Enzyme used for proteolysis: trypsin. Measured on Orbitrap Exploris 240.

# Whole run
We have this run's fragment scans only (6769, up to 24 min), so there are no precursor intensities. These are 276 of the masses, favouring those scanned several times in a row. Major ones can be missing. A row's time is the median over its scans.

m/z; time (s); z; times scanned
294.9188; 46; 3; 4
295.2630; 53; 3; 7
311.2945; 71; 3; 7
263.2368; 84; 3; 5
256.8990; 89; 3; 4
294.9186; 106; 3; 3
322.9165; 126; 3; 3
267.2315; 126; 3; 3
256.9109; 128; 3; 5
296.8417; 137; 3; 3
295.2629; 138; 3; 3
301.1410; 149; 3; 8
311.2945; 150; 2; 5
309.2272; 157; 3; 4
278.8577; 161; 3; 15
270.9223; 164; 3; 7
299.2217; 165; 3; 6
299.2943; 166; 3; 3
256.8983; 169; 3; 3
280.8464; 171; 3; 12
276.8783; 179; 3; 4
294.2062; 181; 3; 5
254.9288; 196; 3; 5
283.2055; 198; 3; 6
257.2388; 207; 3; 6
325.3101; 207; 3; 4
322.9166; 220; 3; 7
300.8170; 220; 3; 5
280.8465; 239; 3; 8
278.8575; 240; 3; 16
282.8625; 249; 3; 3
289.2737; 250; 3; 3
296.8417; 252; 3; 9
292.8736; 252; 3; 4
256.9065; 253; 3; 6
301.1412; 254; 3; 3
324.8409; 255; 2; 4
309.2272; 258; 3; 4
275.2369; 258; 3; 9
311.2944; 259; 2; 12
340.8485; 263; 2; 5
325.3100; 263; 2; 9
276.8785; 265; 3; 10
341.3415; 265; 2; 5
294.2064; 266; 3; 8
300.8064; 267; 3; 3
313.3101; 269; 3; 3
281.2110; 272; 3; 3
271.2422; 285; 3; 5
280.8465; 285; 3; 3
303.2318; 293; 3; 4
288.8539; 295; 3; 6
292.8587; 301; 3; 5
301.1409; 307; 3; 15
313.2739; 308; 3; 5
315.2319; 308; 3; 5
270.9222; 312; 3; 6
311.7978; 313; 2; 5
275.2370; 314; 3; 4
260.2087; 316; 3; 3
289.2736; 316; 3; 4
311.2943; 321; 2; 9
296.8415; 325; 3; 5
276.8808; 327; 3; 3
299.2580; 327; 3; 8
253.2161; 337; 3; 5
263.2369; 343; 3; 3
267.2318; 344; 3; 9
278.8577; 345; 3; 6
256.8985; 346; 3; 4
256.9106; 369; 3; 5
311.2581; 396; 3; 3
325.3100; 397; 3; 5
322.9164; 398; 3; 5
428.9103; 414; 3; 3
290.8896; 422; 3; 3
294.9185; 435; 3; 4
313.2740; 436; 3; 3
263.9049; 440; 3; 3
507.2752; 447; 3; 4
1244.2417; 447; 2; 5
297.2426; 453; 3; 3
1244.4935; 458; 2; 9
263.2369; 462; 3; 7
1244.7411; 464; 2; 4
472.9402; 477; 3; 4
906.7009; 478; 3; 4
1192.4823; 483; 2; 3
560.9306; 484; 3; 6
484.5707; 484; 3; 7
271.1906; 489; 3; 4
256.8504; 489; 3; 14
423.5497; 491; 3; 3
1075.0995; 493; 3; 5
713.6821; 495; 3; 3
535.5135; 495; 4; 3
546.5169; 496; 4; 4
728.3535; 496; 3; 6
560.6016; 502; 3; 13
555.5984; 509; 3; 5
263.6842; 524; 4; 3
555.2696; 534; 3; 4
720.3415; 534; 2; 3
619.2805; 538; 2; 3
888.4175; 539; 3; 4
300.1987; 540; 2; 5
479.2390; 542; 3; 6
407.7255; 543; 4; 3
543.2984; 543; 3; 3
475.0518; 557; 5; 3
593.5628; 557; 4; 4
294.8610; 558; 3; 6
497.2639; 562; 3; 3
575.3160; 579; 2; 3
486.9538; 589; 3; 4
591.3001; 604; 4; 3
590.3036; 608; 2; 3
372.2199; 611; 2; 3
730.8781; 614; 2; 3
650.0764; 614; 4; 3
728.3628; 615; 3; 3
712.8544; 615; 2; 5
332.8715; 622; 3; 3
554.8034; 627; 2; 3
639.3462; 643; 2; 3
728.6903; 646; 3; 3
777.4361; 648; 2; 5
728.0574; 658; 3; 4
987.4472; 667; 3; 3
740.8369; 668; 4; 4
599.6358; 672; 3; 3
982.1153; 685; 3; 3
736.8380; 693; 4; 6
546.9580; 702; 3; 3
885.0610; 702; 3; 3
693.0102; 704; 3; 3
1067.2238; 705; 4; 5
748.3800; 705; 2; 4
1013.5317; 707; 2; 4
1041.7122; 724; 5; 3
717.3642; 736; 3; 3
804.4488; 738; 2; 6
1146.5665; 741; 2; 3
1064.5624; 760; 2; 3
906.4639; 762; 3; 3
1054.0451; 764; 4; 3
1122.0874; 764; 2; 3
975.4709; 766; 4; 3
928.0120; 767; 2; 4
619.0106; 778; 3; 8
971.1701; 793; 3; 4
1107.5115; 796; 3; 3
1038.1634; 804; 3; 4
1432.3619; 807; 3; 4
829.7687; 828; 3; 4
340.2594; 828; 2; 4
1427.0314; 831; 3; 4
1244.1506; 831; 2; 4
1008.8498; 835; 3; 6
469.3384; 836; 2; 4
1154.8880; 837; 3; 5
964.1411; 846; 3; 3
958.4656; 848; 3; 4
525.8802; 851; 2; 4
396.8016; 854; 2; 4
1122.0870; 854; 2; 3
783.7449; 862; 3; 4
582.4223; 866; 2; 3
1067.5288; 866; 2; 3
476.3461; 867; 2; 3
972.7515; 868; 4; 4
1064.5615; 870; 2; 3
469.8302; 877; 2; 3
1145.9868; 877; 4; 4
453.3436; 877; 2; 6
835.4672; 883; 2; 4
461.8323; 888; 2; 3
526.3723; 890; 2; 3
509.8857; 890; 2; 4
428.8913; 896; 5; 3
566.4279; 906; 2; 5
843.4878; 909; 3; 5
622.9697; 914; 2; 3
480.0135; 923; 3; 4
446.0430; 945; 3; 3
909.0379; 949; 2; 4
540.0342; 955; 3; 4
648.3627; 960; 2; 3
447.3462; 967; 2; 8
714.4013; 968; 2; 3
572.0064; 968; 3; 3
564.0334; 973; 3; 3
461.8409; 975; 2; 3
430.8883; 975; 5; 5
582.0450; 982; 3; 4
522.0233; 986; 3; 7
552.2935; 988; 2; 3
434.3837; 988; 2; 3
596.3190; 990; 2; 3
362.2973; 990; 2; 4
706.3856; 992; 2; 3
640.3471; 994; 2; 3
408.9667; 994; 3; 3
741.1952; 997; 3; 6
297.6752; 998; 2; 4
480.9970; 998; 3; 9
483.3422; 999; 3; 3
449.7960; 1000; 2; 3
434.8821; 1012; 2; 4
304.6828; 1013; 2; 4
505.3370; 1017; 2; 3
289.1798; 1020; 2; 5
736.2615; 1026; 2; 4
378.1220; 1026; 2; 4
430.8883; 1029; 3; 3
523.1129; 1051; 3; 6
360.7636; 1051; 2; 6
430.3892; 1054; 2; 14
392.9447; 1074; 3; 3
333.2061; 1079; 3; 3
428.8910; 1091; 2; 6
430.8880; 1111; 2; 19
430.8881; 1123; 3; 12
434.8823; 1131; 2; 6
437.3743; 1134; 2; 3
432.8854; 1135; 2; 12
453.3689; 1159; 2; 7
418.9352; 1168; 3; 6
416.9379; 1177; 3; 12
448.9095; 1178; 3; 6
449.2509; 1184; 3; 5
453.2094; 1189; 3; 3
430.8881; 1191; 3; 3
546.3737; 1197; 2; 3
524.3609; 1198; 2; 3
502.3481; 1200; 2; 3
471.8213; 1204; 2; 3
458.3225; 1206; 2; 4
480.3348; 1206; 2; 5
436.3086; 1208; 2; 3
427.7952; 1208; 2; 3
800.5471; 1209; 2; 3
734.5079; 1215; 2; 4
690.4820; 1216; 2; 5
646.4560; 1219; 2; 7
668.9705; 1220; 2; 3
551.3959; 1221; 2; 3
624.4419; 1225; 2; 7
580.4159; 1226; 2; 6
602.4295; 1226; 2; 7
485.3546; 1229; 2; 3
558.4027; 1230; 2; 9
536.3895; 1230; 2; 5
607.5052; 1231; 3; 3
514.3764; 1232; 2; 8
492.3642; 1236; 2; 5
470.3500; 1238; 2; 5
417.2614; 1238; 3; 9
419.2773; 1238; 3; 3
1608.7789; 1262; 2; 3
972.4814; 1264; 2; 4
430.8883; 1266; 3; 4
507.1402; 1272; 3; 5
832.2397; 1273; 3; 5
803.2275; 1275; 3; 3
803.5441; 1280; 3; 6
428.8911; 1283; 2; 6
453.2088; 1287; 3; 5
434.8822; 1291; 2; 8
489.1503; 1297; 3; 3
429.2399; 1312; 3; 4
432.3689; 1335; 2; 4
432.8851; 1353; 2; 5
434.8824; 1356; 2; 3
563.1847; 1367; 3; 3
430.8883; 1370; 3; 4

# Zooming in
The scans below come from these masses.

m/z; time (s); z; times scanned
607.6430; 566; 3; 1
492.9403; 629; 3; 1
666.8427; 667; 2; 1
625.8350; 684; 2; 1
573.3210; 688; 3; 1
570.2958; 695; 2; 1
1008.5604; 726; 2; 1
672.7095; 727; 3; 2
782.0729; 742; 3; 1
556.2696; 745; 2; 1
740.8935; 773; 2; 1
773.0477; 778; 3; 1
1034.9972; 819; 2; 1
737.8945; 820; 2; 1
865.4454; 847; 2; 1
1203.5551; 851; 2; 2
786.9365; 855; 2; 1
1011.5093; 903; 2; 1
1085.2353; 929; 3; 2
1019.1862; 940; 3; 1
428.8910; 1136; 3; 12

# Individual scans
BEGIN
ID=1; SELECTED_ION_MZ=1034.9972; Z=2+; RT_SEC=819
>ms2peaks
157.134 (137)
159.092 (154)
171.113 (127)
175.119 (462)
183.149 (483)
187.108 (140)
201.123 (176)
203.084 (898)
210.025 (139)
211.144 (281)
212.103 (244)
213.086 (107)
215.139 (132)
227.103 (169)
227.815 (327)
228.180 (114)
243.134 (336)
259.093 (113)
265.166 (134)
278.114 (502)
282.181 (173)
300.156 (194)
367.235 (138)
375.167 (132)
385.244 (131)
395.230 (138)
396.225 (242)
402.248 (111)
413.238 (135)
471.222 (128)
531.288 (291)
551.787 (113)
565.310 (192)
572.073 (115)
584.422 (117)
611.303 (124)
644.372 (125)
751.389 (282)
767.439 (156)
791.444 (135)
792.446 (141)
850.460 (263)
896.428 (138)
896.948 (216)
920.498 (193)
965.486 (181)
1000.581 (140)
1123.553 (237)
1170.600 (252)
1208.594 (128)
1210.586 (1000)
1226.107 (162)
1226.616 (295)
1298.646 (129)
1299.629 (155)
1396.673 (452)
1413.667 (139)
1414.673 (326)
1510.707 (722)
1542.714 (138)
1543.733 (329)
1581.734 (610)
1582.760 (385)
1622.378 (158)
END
Identified fragments:
159.092  Imm-W
175.119  y1
278.114  b2
282.181  internal PLA
375.167  b3
396.225  internal NPLA
471.222  b4-NH3
565.310  y4
751.389  y5
850.460  y6
965.486  y7
1123.553  y9
1210.586  y10
1396.673  y11
1510.707  y12
1581.734  y13
Best hit: YNPLANWSSADVWNYIR
Assignment confidence: firm, 98%

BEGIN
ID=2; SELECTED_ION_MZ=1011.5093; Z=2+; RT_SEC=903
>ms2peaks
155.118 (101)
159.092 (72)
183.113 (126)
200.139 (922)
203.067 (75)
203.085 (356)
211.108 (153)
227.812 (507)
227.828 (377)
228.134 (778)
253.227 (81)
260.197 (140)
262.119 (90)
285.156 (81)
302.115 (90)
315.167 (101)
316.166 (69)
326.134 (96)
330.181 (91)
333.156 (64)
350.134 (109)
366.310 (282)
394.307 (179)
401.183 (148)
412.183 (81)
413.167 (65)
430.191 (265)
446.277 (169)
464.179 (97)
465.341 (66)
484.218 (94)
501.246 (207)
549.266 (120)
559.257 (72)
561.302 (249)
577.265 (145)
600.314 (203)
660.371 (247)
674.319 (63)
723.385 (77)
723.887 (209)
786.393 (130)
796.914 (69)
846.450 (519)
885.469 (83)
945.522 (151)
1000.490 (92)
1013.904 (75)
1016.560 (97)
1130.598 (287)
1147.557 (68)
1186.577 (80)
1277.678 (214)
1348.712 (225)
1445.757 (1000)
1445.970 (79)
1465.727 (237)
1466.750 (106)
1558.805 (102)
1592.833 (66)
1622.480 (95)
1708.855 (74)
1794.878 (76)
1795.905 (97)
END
Identified fragments:
159.092  Imm-W
200.139  a2
203.067  internal SD
211.108  b2-NH3
228.134  b2
260.197  y2
262.119  internal FN
285.156  internal NAV
302.115  internal DW
315.167  b3
316.166  internal FPA
333.156  internal AFN
350.134  internal SDF
401.183  internal WVD
412.183  b4-H2O
413.167  b4-NH3
430.191  b4
446.277  y3
501.246  internal PAFNA
549.266  a5
559.257  b5-H2O
561.302  y4
577.265  b5
600.314  internal PAFNAV
660.371  y5
674.319  b6
723.385  y12²⁺
796.914  y13²⁺
846.450  y6
945.522  y7
1016.560  y8
1130.598  y9
1277.678  y10
1348.712  y11
1445.757  y12
1592.833  y13
1794.878  y15
Best hit: NLSDFPAFNAVWVDWLK
Assignment confidence: firm, 99%

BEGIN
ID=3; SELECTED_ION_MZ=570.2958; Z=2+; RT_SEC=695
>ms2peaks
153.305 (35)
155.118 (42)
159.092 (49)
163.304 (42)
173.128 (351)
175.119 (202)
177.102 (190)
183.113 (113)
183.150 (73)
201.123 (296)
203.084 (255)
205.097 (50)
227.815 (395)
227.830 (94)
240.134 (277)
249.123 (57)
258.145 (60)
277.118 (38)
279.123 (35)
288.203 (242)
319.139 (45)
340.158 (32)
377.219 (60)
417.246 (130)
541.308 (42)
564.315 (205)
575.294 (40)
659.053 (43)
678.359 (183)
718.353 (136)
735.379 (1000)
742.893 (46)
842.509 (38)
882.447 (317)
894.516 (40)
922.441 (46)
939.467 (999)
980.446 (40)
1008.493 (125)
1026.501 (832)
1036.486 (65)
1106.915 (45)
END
Identified fragments:
173.128  a2
175.119  y1
177.102  internal GF-CO
183.113  b2-H2O
201.123  b2
205.097  internal GF
240.134  b3-H2O
249.123  internal FE-CO
258.145  b3
277.118  internal FE
288.203  y2
319.139  internal FGN
417.246  y3
564.315  y4
678.359  y5
718.353  y6-NH3
735.379  y6
882.447  y7
922.441  y8-NH3
939.467  y8
1008.493  y9-H2O
1026.501  y9
Best hit: LSGFGNFELR
Assignment confidence: firm, 99%

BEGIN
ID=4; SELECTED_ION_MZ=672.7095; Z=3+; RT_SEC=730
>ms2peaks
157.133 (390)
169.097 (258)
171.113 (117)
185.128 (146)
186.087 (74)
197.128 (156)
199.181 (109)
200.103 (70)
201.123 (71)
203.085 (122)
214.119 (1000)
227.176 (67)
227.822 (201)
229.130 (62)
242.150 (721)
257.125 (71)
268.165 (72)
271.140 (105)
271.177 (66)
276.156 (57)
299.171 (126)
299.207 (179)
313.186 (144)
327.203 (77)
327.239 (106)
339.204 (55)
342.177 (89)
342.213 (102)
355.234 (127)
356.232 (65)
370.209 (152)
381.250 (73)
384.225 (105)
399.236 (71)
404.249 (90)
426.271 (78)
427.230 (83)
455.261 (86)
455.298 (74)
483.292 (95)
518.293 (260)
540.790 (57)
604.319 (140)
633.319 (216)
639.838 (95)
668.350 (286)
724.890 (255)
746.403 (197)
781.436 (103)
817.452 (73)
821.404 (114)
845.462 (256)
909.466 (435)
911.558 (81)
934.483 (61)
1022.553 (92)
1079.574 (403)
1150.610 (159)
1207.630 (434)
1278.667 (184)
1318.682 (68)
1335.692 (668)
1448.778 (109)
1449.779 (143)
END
Identified fragments:
157.133  internal AI-CO
171.113  internal IG
185.128  internal AI
186.087  internal GAG
199.181  internal LL-CO
200.103  internal AGA
214.119  b3
227.176  internal LL
242.150  internal AIG
257.125  internal GAGA
276.156  y2
299.171  internal LGAG
299.207  a4
313.186  internal AAIG
327.203  b4
355.234  internal IGAL
356.232  a5
384.225  b5
404.249  y3
455.261  b6
518.293  y4
604.319  y11²⁺
633.319  y5
639.838  y12²⁺
668.350  y13²⁺
724.890  y14²⁺
746.403  y6
781.436  y15²⁺
845.462  y17²⁺
909.466  y7
1022.553  y8
1079.574  y9
1150.610  y10
1207.630  y11
1278.667  y12
1335.692  y13
1448.778  y14
1449.779  y14+i
Best hit: AAAIGALLGAGAGLYLDNKEK
Assignment confidence: firm, 99%

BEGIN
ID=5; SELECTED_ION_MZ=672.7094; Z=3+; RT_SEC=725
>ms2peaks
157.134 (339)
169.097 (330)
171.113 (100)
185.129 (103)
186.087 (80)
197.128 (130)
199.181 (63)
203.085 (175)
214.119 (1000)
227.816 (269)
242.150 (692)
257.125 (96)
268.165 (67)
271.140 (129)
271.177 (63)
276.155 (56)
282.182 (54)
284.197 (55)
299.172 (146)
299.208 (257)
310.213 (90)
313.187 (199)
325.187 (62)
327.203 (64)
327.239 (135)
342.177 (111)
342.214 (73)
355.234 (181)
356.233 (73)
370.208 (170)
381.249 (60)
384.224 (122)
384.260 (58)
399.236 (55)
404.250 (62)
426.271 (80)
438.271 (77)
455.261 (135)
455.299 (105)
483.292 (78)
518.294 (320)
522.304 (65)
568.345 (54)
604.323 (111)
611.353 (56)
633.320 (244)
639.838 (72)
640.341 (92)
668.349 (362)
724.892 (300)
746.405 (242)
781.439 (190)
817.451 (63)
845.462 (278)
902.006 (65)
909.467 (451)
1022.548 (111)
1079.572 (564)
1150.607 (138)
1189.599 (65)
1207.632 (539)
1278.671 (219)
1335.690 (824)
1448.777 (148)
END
Same precursor as scan 4 and at about the same time. The peaks in common include scan 4's y12, y12²⁺, y13, y13²⁺, y14, y14²⁺, y15²⁺ and y17²⁺.
Identified fragments:
157.134  internal AI-CO
171.113  internal IG
185.129  internal AI
186.087  internal GAG
214.119  b3
242.150  internal AIG
257.125  internal GAGA
276.155  y2
284.197  internal LLG
299.172  internal LGAG
299.208  a4
313.187  internal AAIG
327.203  b4
355.234  internal IGAL
384.224  b5
404.250  y3
455.261  b6
518.294  y4
568.345  b7
604.323  y11²⁺
633.320  y5
639.838  y12²⁺
640.341  y12²⁺+i
668.349  y13²⁺
724.892  y14²⁺
746.405  y6
781.439  y15²⁺
845.462  y17²⁺
902.006  y18²⁺
909.467  y7
1022.548  y8
1079.572  y9
1150.607  y10
1207.632  y11
1278.671  y12
1335.690  y13
1448.777  y14
Best hit: AAAIGALLGAGAGLYLDNKEK
Assignment confidence: firm, 99%

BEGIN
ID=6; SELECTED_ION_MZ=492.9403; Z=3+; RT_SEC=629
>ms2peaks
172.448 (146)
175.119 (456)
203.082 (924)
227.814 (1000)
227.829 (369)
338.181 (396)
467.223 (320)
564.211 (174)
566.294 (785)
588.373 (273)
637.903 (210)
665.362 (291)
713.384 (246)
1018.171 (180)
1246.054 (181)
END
Identified fragments:
175.119  y1
338.181  y2
467.223  y3
566.294  y4
665.362  y5
713.384  b7
Best hit: LKDAGLDVVVEYR
Assignment confidence: firm, 99%

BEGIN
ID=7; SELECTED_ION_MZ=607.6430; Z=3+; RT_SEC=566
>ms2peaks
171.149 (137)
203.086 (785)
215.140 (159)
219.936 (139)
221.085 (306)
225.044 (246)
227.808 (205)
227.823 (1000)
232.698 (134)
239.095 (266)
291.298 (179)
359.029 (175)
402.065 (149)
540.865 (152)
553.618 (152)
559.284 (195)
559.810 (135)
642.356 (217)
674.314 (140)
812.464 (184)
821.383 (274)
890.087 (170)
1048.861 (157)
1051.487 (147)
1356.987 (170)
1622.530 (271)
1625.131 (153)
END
Identified fragments:
559.284  y5
642.356  b6
674.314  y6
812.464  b8
821.383  y7
Best hit: TVRGEVVASTFDESPAR
Assignment confidence: good, 90%

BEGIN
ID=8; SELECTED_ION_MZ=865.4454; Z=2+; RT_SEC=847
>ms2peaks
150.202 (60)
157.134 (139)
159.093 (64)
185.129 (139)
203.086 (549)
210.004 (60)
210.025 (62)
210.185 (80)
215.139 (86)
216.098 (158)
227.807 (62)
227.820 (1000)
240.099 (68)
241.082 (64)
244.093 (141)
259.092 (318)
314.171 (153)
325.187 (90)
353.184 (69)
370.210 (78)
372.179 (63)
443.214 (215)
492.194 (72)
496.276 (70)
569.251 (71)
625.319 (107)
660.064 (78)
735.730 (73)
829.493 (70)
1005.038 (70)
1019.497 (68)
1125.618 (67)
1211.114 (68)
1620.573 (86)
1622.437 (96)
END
Identified fragments:
157.134  a2
185.129  b2
259.092  y2-H2O
314.171  b3
370.210  internal LQQ
372.179  internal LEE
443.214  b4
492.194  y4
625.319  b6-H2O
1125.618  b10
Best hit: ALEEISLLQQLTNEE
Assignment confidence: good, 90%

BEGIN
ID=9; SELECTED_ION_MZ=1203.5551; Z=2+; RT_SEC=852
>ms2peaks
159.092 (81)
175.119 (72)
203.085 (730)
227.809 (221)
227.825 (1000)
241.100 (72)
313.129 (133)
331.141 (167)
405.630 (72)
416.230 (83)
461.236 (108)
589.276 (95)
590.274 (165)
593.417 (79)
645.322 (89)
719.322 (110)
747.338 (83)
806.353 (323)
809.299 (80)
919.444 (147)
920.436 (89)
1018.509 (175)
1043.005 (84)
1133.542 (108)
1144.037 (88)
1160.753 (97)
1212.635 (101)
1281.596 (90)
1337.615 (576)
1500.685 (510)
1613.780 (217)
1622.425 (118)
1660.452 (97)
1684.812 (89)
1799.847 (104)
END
Identified fragments:
159.092  Imm-W
313.129  b3-H2O
331.141  b3
461.236  y5
589.276  b5-H2O
590.274  y6
719.322  y7
806.353  y8
919.444  y9
1018.509  y10
1133.542  y11
1337.615  y13
1500.685  y14
1613.780  y15
1684.812  y16
1799.847  y17
Best hit: WGSLYDALYGFDVISEEGGAEK
Assignment confidence: firm, 99%

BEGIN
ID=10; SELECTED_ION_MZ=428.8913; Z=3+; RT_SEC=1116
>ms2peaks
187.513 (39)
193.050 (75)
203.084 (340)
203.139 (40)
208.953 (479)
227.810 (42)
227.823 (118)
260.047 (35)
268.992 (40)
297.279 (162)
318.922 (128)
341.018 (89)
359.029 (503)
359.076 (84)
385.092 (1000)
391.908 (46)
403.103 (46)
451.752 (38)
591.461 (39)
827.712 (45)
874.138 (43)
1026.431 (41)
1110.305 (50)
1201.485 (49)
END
Identified fragments: none
Best hit: none found

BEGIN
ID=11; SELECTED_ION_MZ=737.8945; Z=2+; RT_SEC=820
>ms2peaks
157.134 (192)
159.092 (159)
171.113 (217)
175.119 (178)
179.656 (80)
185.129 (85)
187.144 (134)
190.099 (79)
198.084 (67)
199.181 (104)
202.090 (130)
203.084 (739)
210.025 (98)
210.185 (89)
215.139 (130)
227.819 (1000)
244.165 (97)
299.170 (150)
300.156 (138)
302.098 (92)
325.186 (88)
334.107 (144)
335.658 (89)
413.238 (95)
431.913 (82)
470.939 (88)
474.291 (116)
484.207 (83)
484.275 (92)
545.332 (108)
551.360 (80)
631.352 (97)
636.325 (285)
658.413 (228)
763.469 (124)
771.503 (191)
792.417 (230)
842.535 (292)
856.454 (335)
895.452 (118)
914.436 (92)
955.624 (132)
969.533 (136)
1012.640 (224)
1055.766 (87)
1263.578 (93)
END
Identified fragments:
334.107  b3
474.291  y4
545.332  y5
658.413  y6
771.503  y7
842.535  y8
955.624  y9
1012.640  y10
Best hit: MSDEGLAILADIVK
Assignment confidence: firm, 99%

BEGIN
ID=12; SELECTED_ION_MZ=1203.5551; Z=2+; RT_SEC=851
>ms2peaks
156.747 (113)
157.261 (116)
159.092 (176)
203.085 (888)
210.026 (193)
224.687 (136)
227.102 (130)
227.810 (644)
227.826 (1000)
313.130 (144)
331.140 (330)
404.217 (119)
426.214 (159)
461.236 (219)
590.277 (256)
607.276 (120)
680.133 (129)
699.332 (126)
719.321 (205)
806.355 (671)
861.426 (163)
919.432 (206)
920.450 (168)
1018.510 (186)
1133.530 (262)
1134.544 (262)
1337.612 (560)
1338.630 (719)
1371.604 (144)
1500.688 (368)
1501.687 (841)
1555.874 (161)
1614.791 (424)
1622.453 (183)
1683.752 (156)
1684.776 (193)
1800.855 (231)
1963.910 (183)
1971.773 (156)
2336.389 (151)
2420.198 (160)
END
Same precursor as scan 9 and at about the same time. The peaks in common include that scan's y7, y8, y9, y10, y11, y13, y14 and y16.
Identified fragments:
159.092  Imm-W
313.130  b3-H2O
331.140  b3
404.217  y4
426.214  b4-H2O
461.236  y5
590.277  y6
607.276  b5
719.321  y7
806.355  y8
919.432  y9
1018.510  y10
1133.530  y11
1337.612  y13
1500.688  y14
1684.776  y16
Best hit: WGSLYDALYGFDVISEEGGAEK
Assignment confidence: firm, 99%

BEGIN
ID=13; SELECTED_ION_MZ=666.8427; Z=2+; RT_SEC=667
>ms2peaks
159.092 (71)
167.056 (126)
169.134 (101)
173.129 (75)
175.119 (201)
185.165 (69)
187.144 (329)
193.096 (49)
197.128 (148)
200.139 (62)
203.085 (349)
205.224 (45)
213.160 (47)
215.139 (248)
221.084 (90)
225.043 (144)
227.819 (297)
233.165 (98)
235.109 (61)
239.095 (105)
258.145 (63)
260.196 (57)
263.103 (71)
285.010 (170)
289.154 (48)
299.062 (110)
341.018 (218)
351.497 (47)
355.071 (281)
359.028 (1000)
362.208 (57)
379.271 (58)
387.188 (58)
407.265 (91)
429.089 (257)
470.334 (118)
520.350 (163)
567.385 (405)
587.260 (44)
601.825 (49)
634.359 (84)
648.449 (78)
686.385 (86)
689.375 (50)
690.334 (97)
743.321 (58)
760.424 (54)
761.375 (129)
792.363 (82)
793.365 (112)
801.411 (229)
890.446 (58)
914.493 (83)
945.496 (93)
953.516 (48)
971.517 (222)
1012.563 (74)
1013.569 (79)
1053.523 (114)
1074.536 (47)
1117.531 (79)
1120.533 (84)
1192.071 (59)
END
Identified fragments:
175.119  y1
235.109  a2
263.103  b2
686.385  y6
801.411  y7
914.493  y8
971.517  y9
Best hit: FDVGIDSEVPVR
Assignment confidence: good, 90%

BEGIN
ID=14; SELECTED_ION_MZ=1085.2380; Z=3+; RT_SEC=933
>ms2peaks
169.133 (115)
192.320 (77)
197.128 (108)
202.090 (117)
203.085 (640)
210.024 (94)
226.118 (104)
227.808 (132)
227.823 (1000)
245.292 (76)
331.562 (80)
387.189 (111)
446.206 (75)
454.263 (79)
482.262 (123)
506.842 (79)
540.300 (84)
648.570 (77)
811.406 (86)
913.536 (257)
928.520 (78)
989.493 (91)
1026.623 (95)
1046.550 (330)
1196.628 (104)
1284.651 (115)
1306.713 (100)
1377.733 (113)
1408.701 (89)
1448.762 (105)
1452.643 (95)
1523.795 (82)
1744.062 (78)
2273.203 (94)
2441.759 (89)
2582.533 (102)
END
Identified fragments:
387.189  b4
482.262  b5-H2O
1046.550  y10
1196.628  y21-H2O²⁺
1306.713  y12
1377.733  y25²⁺
Best hit: GLDTISVTGNILRDYLTDLFPIMELGTSAK
Assignment confidence: tentative, 60%

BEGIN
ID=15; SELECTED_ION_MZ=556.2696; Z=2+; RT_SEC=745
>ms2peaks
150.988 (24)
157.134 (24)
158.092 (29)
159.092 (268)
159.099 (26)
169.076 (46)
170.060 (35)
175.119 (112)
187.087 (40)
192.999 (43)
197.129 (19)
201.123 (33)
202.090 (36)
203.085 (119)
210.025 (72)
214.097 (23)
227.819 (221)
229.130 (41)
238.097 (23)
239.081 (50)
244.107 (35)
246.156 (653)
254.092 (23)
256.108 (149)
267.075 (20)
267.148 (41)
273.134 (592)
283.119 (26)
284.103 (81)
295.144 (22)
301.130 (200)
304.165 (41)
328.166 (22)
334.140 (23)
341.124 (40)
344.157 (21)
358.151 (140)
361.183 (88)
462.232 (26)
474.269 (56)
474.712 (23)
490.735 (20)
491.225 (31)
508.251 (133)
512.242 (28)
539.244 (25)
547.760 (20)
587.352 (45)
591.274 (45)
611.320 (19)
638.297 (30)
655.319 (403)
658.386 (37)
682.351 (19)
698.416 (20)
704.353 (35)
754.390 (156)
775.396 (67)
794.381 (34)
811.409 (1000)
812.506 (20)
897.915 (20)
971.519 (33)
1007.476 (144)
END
Identified fragments:
158.092  y1-NH3
159.092  Imm-W
175.119  y1
229.130  y2-NH3
244.107  internal WG
246.156  y2
267.148  internal FF-CO
273.134  a2
283.119  b2-H2O
284.103  b2-NH3
295.144  internal FF
301.130  b2
304.165  internal GVF
328.166  y5²⁺
334.140  internal FDA
341.124  b3-NH3
344.157  y3-NH3
358.151  b3
361.183  y3
490.735  y8-NH3²⁺
491.225  y4-NH3
508.251  y4
547.760  precursor-NH3²⁺
638.297  y5-NH3
655.319  y5
754.390  y6
794.381  y7-NH3
811.409  y7
Best hit: NWGVFFDAR
Assignment confidence: firm, 99%

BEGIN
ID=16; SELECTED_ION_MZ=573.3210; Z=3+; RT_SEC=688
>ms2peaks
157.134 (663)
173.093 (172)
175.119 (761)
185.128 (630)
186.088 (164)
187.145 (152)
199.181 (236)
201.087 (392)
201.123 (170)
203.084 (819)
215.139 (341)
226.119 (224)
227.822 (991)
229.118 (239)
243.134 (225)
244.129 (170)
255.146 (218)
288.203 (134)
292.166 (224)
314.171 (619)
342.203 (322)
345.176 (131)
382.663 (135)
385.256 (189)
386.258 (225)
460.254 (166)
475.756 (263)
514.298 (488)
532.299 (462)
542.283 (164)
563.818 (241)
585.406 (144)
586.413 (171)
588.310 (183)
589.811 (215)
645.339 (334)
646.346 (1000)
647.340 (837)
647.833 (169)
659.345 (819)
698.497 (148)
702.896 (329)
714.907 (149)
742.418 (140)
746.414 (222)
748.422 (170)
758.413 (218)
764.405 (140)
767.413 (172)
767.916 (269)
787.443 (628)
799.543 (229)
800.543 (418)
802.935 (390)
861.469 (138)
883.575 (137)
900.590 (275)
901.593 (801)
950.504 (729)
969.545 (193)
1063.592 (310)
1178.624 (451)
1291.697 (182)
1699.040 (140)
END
Identified fragments:
157.134  a2
173.093  internal AE-CO
175.119  y1
185.128  b2
186.088  internal QG
201.087  internal AE
201.123  internal LD-CO
215.139  internal EL-CO
229.118  internal LD
243.134  internal EL
292.166  internal YK
314.171  b3
342.203  internal LLD
460.254  y4
475.756  y8²⁺
532.299  y9²⁺
588.310  y5
589.811  y10²⁺
659.345  y6
702.896  y12²⁺
714.907  b13²⁺
758.413  y13-H2O²⁺
767.413  y13²⁺
767.916  y13²⁺+i
787.443  y7
802.935  y14²⁺
950.504  y8
1063.592  y9
1178.624  y10
1291.697  y11
Best hit: IAELLDIYKAQGIDR
Assignment confidence: good, 85%
Also possible: IAELLDLYKAQGIDR [speculative, 15%]
The sequence fits with Ile and with Leu.

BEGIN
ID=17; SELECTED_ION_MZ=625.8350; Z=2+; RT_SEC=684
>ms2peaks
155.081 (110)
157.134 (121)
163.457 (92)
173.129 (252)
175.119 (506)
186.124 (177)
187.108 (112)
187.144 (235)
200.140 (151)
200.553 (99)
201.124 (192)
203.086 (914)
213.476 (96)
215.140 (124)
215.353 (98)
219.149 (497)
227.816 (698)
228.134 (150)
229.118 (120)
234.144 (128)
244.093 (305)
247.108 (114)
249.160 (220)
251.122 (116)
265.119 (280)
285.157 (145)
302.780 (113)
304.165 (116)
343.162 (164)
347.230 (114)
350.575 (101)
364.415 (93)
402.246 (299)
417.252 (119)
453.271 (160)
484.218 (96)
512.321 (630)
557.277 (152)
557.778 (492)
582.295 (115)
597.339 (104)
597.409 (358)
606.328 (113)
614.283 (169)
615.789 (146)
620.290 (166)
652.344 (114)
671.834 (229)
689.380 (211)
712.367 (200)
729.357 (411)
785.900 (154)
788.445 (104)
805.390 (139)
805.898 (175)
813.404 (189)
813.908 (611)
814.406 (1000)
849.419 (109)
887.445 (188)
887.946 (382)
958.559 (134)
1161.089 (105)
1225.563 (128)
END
Identified fragments:
234.144  y2
265.119  a2
347.230  y3
689.380  y6
788.445  y7
958.559  y9
Best hit: EYGLVDQVLSK
Assignment confidence: fair, 65%

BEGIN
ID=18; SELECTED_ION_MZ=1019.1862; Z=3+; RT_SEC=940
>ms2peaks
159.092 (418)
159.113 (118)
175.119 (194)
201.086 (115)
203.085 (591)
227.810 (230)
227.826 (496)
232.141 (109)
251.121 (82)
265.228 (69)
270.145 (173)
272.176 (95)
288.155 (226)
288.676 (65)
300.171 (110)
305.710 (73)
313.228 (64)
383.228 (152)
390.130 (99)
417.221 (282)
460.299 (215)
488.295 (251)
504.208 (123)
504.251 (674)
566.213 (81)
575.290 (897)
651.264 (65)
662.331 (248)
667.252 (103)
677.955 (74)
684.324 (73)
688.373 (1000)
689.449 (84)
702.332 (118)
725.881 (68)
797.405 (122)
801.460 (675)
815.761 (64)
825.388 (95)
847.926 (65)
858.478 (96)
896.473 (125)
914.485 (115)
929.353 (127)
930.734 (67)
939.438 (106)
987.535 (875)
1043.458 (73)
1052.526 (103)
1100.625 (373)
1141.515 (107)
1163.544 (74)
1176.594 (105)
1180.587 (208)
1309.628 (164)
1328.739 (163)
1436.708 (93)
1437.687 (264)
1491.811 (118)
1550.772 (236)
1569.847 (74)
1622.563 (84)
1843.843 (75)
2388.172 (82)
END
Identified fragments: none
Best hit: unidentified

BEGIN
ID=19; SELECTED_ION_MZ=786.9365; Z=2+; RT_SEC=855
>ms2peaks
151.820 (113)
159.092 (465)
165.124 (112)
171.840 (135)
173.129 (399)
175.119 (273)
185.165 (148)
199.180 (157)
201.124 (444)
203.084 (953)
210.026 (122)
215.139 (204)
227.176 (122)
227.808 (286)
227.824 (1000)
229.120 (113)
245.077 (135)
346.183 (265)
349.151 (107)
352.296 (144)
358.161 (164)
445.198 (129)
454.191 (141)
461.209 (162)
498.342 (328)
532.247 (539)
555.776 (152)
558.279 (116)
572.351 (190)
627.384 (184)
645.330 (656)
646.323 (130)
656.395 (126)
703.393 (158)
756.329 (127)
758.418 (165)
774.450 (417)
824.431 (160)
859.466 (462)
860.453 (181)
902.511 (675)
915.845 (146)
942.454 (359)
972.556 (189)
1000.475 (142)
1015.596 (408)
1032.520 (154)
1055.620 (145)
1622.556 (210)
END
Identified fragments:
173.129  a2
175.119  y1
201.124  b2
358.161  internal LED
445.198  b4
498.342  y4
558.279  b5
627.384  y5
774.450  y6
902.511  y7
1015.596  y8
Best hit: SLEDLLQFEPLLR
Assignment confidence: firm, 99%
Probable co-eluting peptide: VLGNEQTEAVSNFLTLLADNGR (3+), giving y3 346.183, y4 461.209, y5 532.247, y6 645.330, y7 758.418, y8 859.466, b9 942.454, y9 972.556

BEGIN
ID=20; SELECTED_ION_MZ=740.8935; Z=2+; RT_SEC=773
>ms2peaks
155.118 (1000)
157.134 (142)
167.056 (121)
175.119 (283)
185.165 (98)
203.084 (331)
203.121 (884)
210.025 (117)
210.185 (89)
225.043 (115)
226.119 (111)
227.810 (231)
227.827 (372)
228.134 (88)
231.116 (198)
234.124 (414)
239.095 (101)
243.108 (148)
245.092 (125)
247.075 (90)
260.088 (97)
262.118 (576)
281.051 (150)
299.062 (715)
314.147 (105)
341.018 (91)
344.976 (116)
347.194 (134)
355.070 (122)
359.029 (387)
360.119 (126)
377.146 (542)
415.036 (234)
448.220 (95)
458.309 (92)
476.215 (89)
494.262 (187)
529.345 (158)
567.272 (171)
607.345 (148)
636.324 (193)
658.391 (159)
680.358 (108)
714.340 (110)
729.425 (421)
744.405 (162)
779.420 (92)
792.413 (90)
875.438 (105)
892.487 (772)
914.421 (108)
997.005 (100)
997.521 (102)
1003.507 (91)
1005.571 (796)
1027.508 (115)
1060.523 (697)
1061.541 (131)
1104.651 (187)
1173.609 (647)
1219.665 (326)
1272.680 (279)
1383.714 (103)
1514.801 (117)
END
Identified fragments:
175.119  y1
234.124  a2
245.092  b2-NH3
262.118  b2
360.119  b3-NH3
377.146  b3
448.220  a4
458.309  y4
476.215  b4
529.345  y5
658.391  y6
729.425  y7
892.487  y8
1005.571  y9
1104.651  y10
1219.665  y11
Best hit: NFDVLYAEAVALR
Assignment confidence: firm, 99%

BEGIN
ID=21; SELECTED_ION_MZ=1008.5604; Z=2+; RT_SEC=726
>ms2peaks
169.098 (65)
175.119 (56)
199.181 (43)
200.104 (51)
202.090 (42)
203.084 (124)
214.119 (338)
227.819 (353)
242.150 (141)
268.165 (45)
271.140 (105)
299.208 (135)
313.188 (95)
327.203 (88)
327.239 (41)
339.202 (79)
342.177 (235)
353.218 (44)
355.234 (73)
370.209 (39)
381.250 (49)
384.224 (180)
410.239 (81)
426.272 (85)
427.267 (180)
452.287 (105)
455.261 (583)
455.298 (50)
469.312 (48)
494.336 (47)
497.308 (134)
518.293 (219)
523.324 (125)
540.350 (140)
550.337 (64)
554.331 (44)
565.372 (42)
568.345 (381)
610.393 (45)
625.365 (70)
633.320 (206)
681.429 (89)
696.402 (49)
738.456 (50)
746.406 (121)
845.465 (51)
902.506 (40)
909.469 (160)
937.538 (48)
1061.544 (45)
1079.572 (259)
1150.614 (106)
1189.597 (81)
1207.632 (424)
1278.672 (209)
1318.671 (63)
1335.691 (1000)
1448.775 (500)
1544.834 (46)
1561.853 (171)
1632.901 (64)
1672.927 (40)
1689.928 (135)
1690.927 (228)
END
Same neutral mass as scan 5, at another charge and at about the same time. The peaks in common include scan 5's y7, y9, y10, y11, y12, y13, y14 and y17²⁺.
Identified fragments:
200.104  internal AGA
214.119  b3
242.150  internal AIG
299.208  a4
313.188  internal AAIG
327.203  b4
355.234  internal IGAL
384.224  b5
427.267  a6
455.261  b6
518.293  y4
540.350  a7
550.337  b7-H2O
568.345  b7
633.320  y5
681.429  b8
738.456  b9
746.406  y6
845.465  y17²⁺
909.469  y7
937.538  b12
1079.572  y9
1150.614  y10
1207.632  y11
1278.672  y12
1318.671  y13-NH3
1335.691  y13
1448.775  y14
1544.834  y15-NH3
1561.853  y15
1632.901  y16
1689.928  y17
1690.927  y17+i
Best hit: AAAIGALLGAGAGLYLDNKEK
Assignment confidence: firm, 99%

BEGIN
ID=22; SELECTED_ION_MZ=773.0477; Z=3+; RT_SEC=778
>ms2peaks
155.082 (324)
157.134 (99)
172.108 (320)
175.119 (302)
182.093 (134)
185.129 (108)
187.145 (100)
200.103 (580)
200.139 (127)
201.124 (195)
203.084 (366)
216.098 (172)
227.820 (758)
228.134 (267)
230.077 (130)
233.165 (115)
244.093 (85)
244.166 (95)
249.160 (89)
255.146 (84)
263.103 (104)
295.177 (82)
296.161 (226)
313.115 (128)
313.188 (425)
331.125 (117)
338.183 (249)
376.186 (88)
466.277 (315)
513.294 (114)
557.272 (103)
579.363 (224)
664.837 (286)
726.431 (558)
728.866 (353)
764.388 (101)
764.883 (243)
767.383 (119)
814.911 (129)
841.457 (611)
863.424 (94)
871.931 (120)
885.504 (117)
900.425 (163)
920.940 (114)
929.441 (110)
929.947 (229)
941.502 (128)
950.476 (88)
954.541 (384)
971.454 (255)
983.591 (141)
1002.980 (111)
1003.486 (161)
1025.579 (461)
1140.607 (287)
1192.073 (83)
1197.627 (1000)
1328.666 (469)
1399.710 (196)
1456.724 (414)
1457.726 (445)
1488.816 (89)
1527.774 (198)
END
Identified fragments:
157.134  internal AL-CO
172.108  a2
175.119  y1
182.093  b2-H2O
185.129  internal AL
200.103  b2
203.084  internal AM
216.098  internal NT
230.077  internal DN
244.093  internal GDA
263.103  internal FD
295.177  b3-H2O
296.161  b3-NH3
313.115  internal DNT-H2O
313.188  b3
331.125  internal DNT
338.183  y2
376.186  internal LFD
466.277  y3
513.294  y8²⁺
557.272  b5-H2O
579.363  y4
664.837  y11²⁺
726.431  y5
728.866  y13²⁺
764.388  y14²⁺
814.911  y15²⁺
841.457  y6
863.424  y16-NH3²⁺
871.931  y16²⁺
900.425  b9-H2O
920.940  y17-NH3²⁺
929.441  y17²⁺
929.947  y17²⁺+i
954.541  y7
971.454  b10-H2O
1002.980  y18²⁺
1003.486  y18²⁺+i
1025.579  y8
1140.607  y9
1197.627  y10
1328.666  y11
1399.710  y12
1456.724  y13
1457.726  y13+i
1527.774  y14
Best hit: QALFDNTAGAMGDALDFIKYR
Assignment confidence: firm, 99%

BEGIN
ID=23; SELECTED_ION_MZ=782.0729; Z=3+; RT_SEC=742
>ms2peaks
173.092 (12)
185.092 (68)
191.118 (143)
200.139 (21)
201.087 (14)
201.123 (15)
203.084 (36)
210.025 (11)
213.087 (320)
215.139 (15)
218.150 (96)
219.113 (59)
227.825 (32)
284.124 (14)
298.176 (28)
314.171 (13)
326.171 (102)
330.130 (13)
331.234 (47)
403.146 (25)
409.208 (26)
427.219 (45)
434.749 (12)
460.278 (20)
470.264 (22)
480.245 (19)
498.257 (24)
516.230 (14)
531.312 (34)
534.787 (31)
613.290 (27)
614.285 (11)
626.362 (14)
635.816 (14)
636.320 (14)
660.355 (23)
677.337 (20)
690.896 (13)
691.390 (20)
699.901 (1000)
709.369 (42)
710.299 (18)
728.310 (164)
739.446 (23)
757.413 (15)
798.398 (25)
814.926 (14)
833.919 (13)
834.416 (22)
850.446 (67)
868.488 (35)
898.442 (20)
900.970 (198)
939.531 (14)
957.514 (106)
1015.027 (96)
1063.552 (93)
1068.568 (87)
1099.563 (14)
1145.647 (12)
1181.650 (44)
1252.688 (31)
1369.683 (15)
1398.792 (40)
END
Identified fragments:
173.092  internal TA
185.092  internal PD-CO
191.118  a2
200.139  y2-H2O
201.087  internal EA
201.123  y2-NH3
213.087  internal PD
215.139  internal IT
218.150  y2
219.113  b2
284.124  internal APD
314.171  internal AIE
326.171  internal PDI
330.130  internal EAE
331.234  y3
403.146  internal TADD
427.219  internal PDIT
460.278  y4
498.257  internal PDITA
531.312  y5
626.362  internal PRITSA
660.355  y6
690.896  y13-H2O²⁺
691.390  y13-NH3²⁺
699.901  y13²⁺
709.369  y20³⁺
757.413  y14²⁺
814.926  y15²⁺
833.919  b16-H2O²⁺
834.416  b16-NH3²⁺
850.446  y16²⁺
898.442  b17-H2O²⁺
900.970  y17²⁺
957.514  y18²⁺
1015.027  y19²⁺
1063.552  y20²⁺
1099.563  b21²⁺
1145.647  y11
1398.792  y13
Best hit: FAPDITADDPRITSAIEAELAK
Assignment confidence: good, 95%

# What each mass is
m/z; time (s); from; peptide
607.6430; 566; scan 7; TVRGEVVASTFDESPAR
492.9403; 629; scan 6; LKDAGLDVVVEYR
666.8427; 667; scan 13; FDVGIDSEVPVR
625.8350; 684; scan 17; EYGLVDQVLSK (uncertain)
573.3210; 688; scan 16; IAELLDIYKAQGIDR
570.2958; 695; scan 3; LSGFGNFELR
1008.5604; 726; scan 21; AAAIGALLGAGAGLYLDNKEK
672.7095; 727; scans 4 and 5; AAAIGALLGAGAGLYLDNKEK
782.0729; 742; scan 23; FAPDITADDPRITSAIEAELAK
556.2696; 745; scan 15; NWGVFFDAR
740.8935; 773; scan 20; NFDVLYAEAVALR
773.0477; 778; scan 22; QALFDNTAGAMGDALDFIKYR
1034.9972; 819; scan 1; YNPLANWSSADVWNYIR
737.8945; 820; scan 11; MSDEGLAILADIVK
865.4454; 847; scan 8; ALEEISLLQQLTNEE
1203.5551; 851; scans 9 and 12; WGSLYDALYGFDVISEEGGAEK
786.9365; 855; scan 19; SLEDLLQFEPLLR
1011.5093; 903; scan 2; NLSDFPAFNAVWVDWLK
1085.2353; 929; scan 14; GLDTISVTGNILRDYLTDLFPIMELGTSAK (uncertain)
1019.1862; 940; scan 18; not assigned
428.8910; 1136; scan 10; not assigned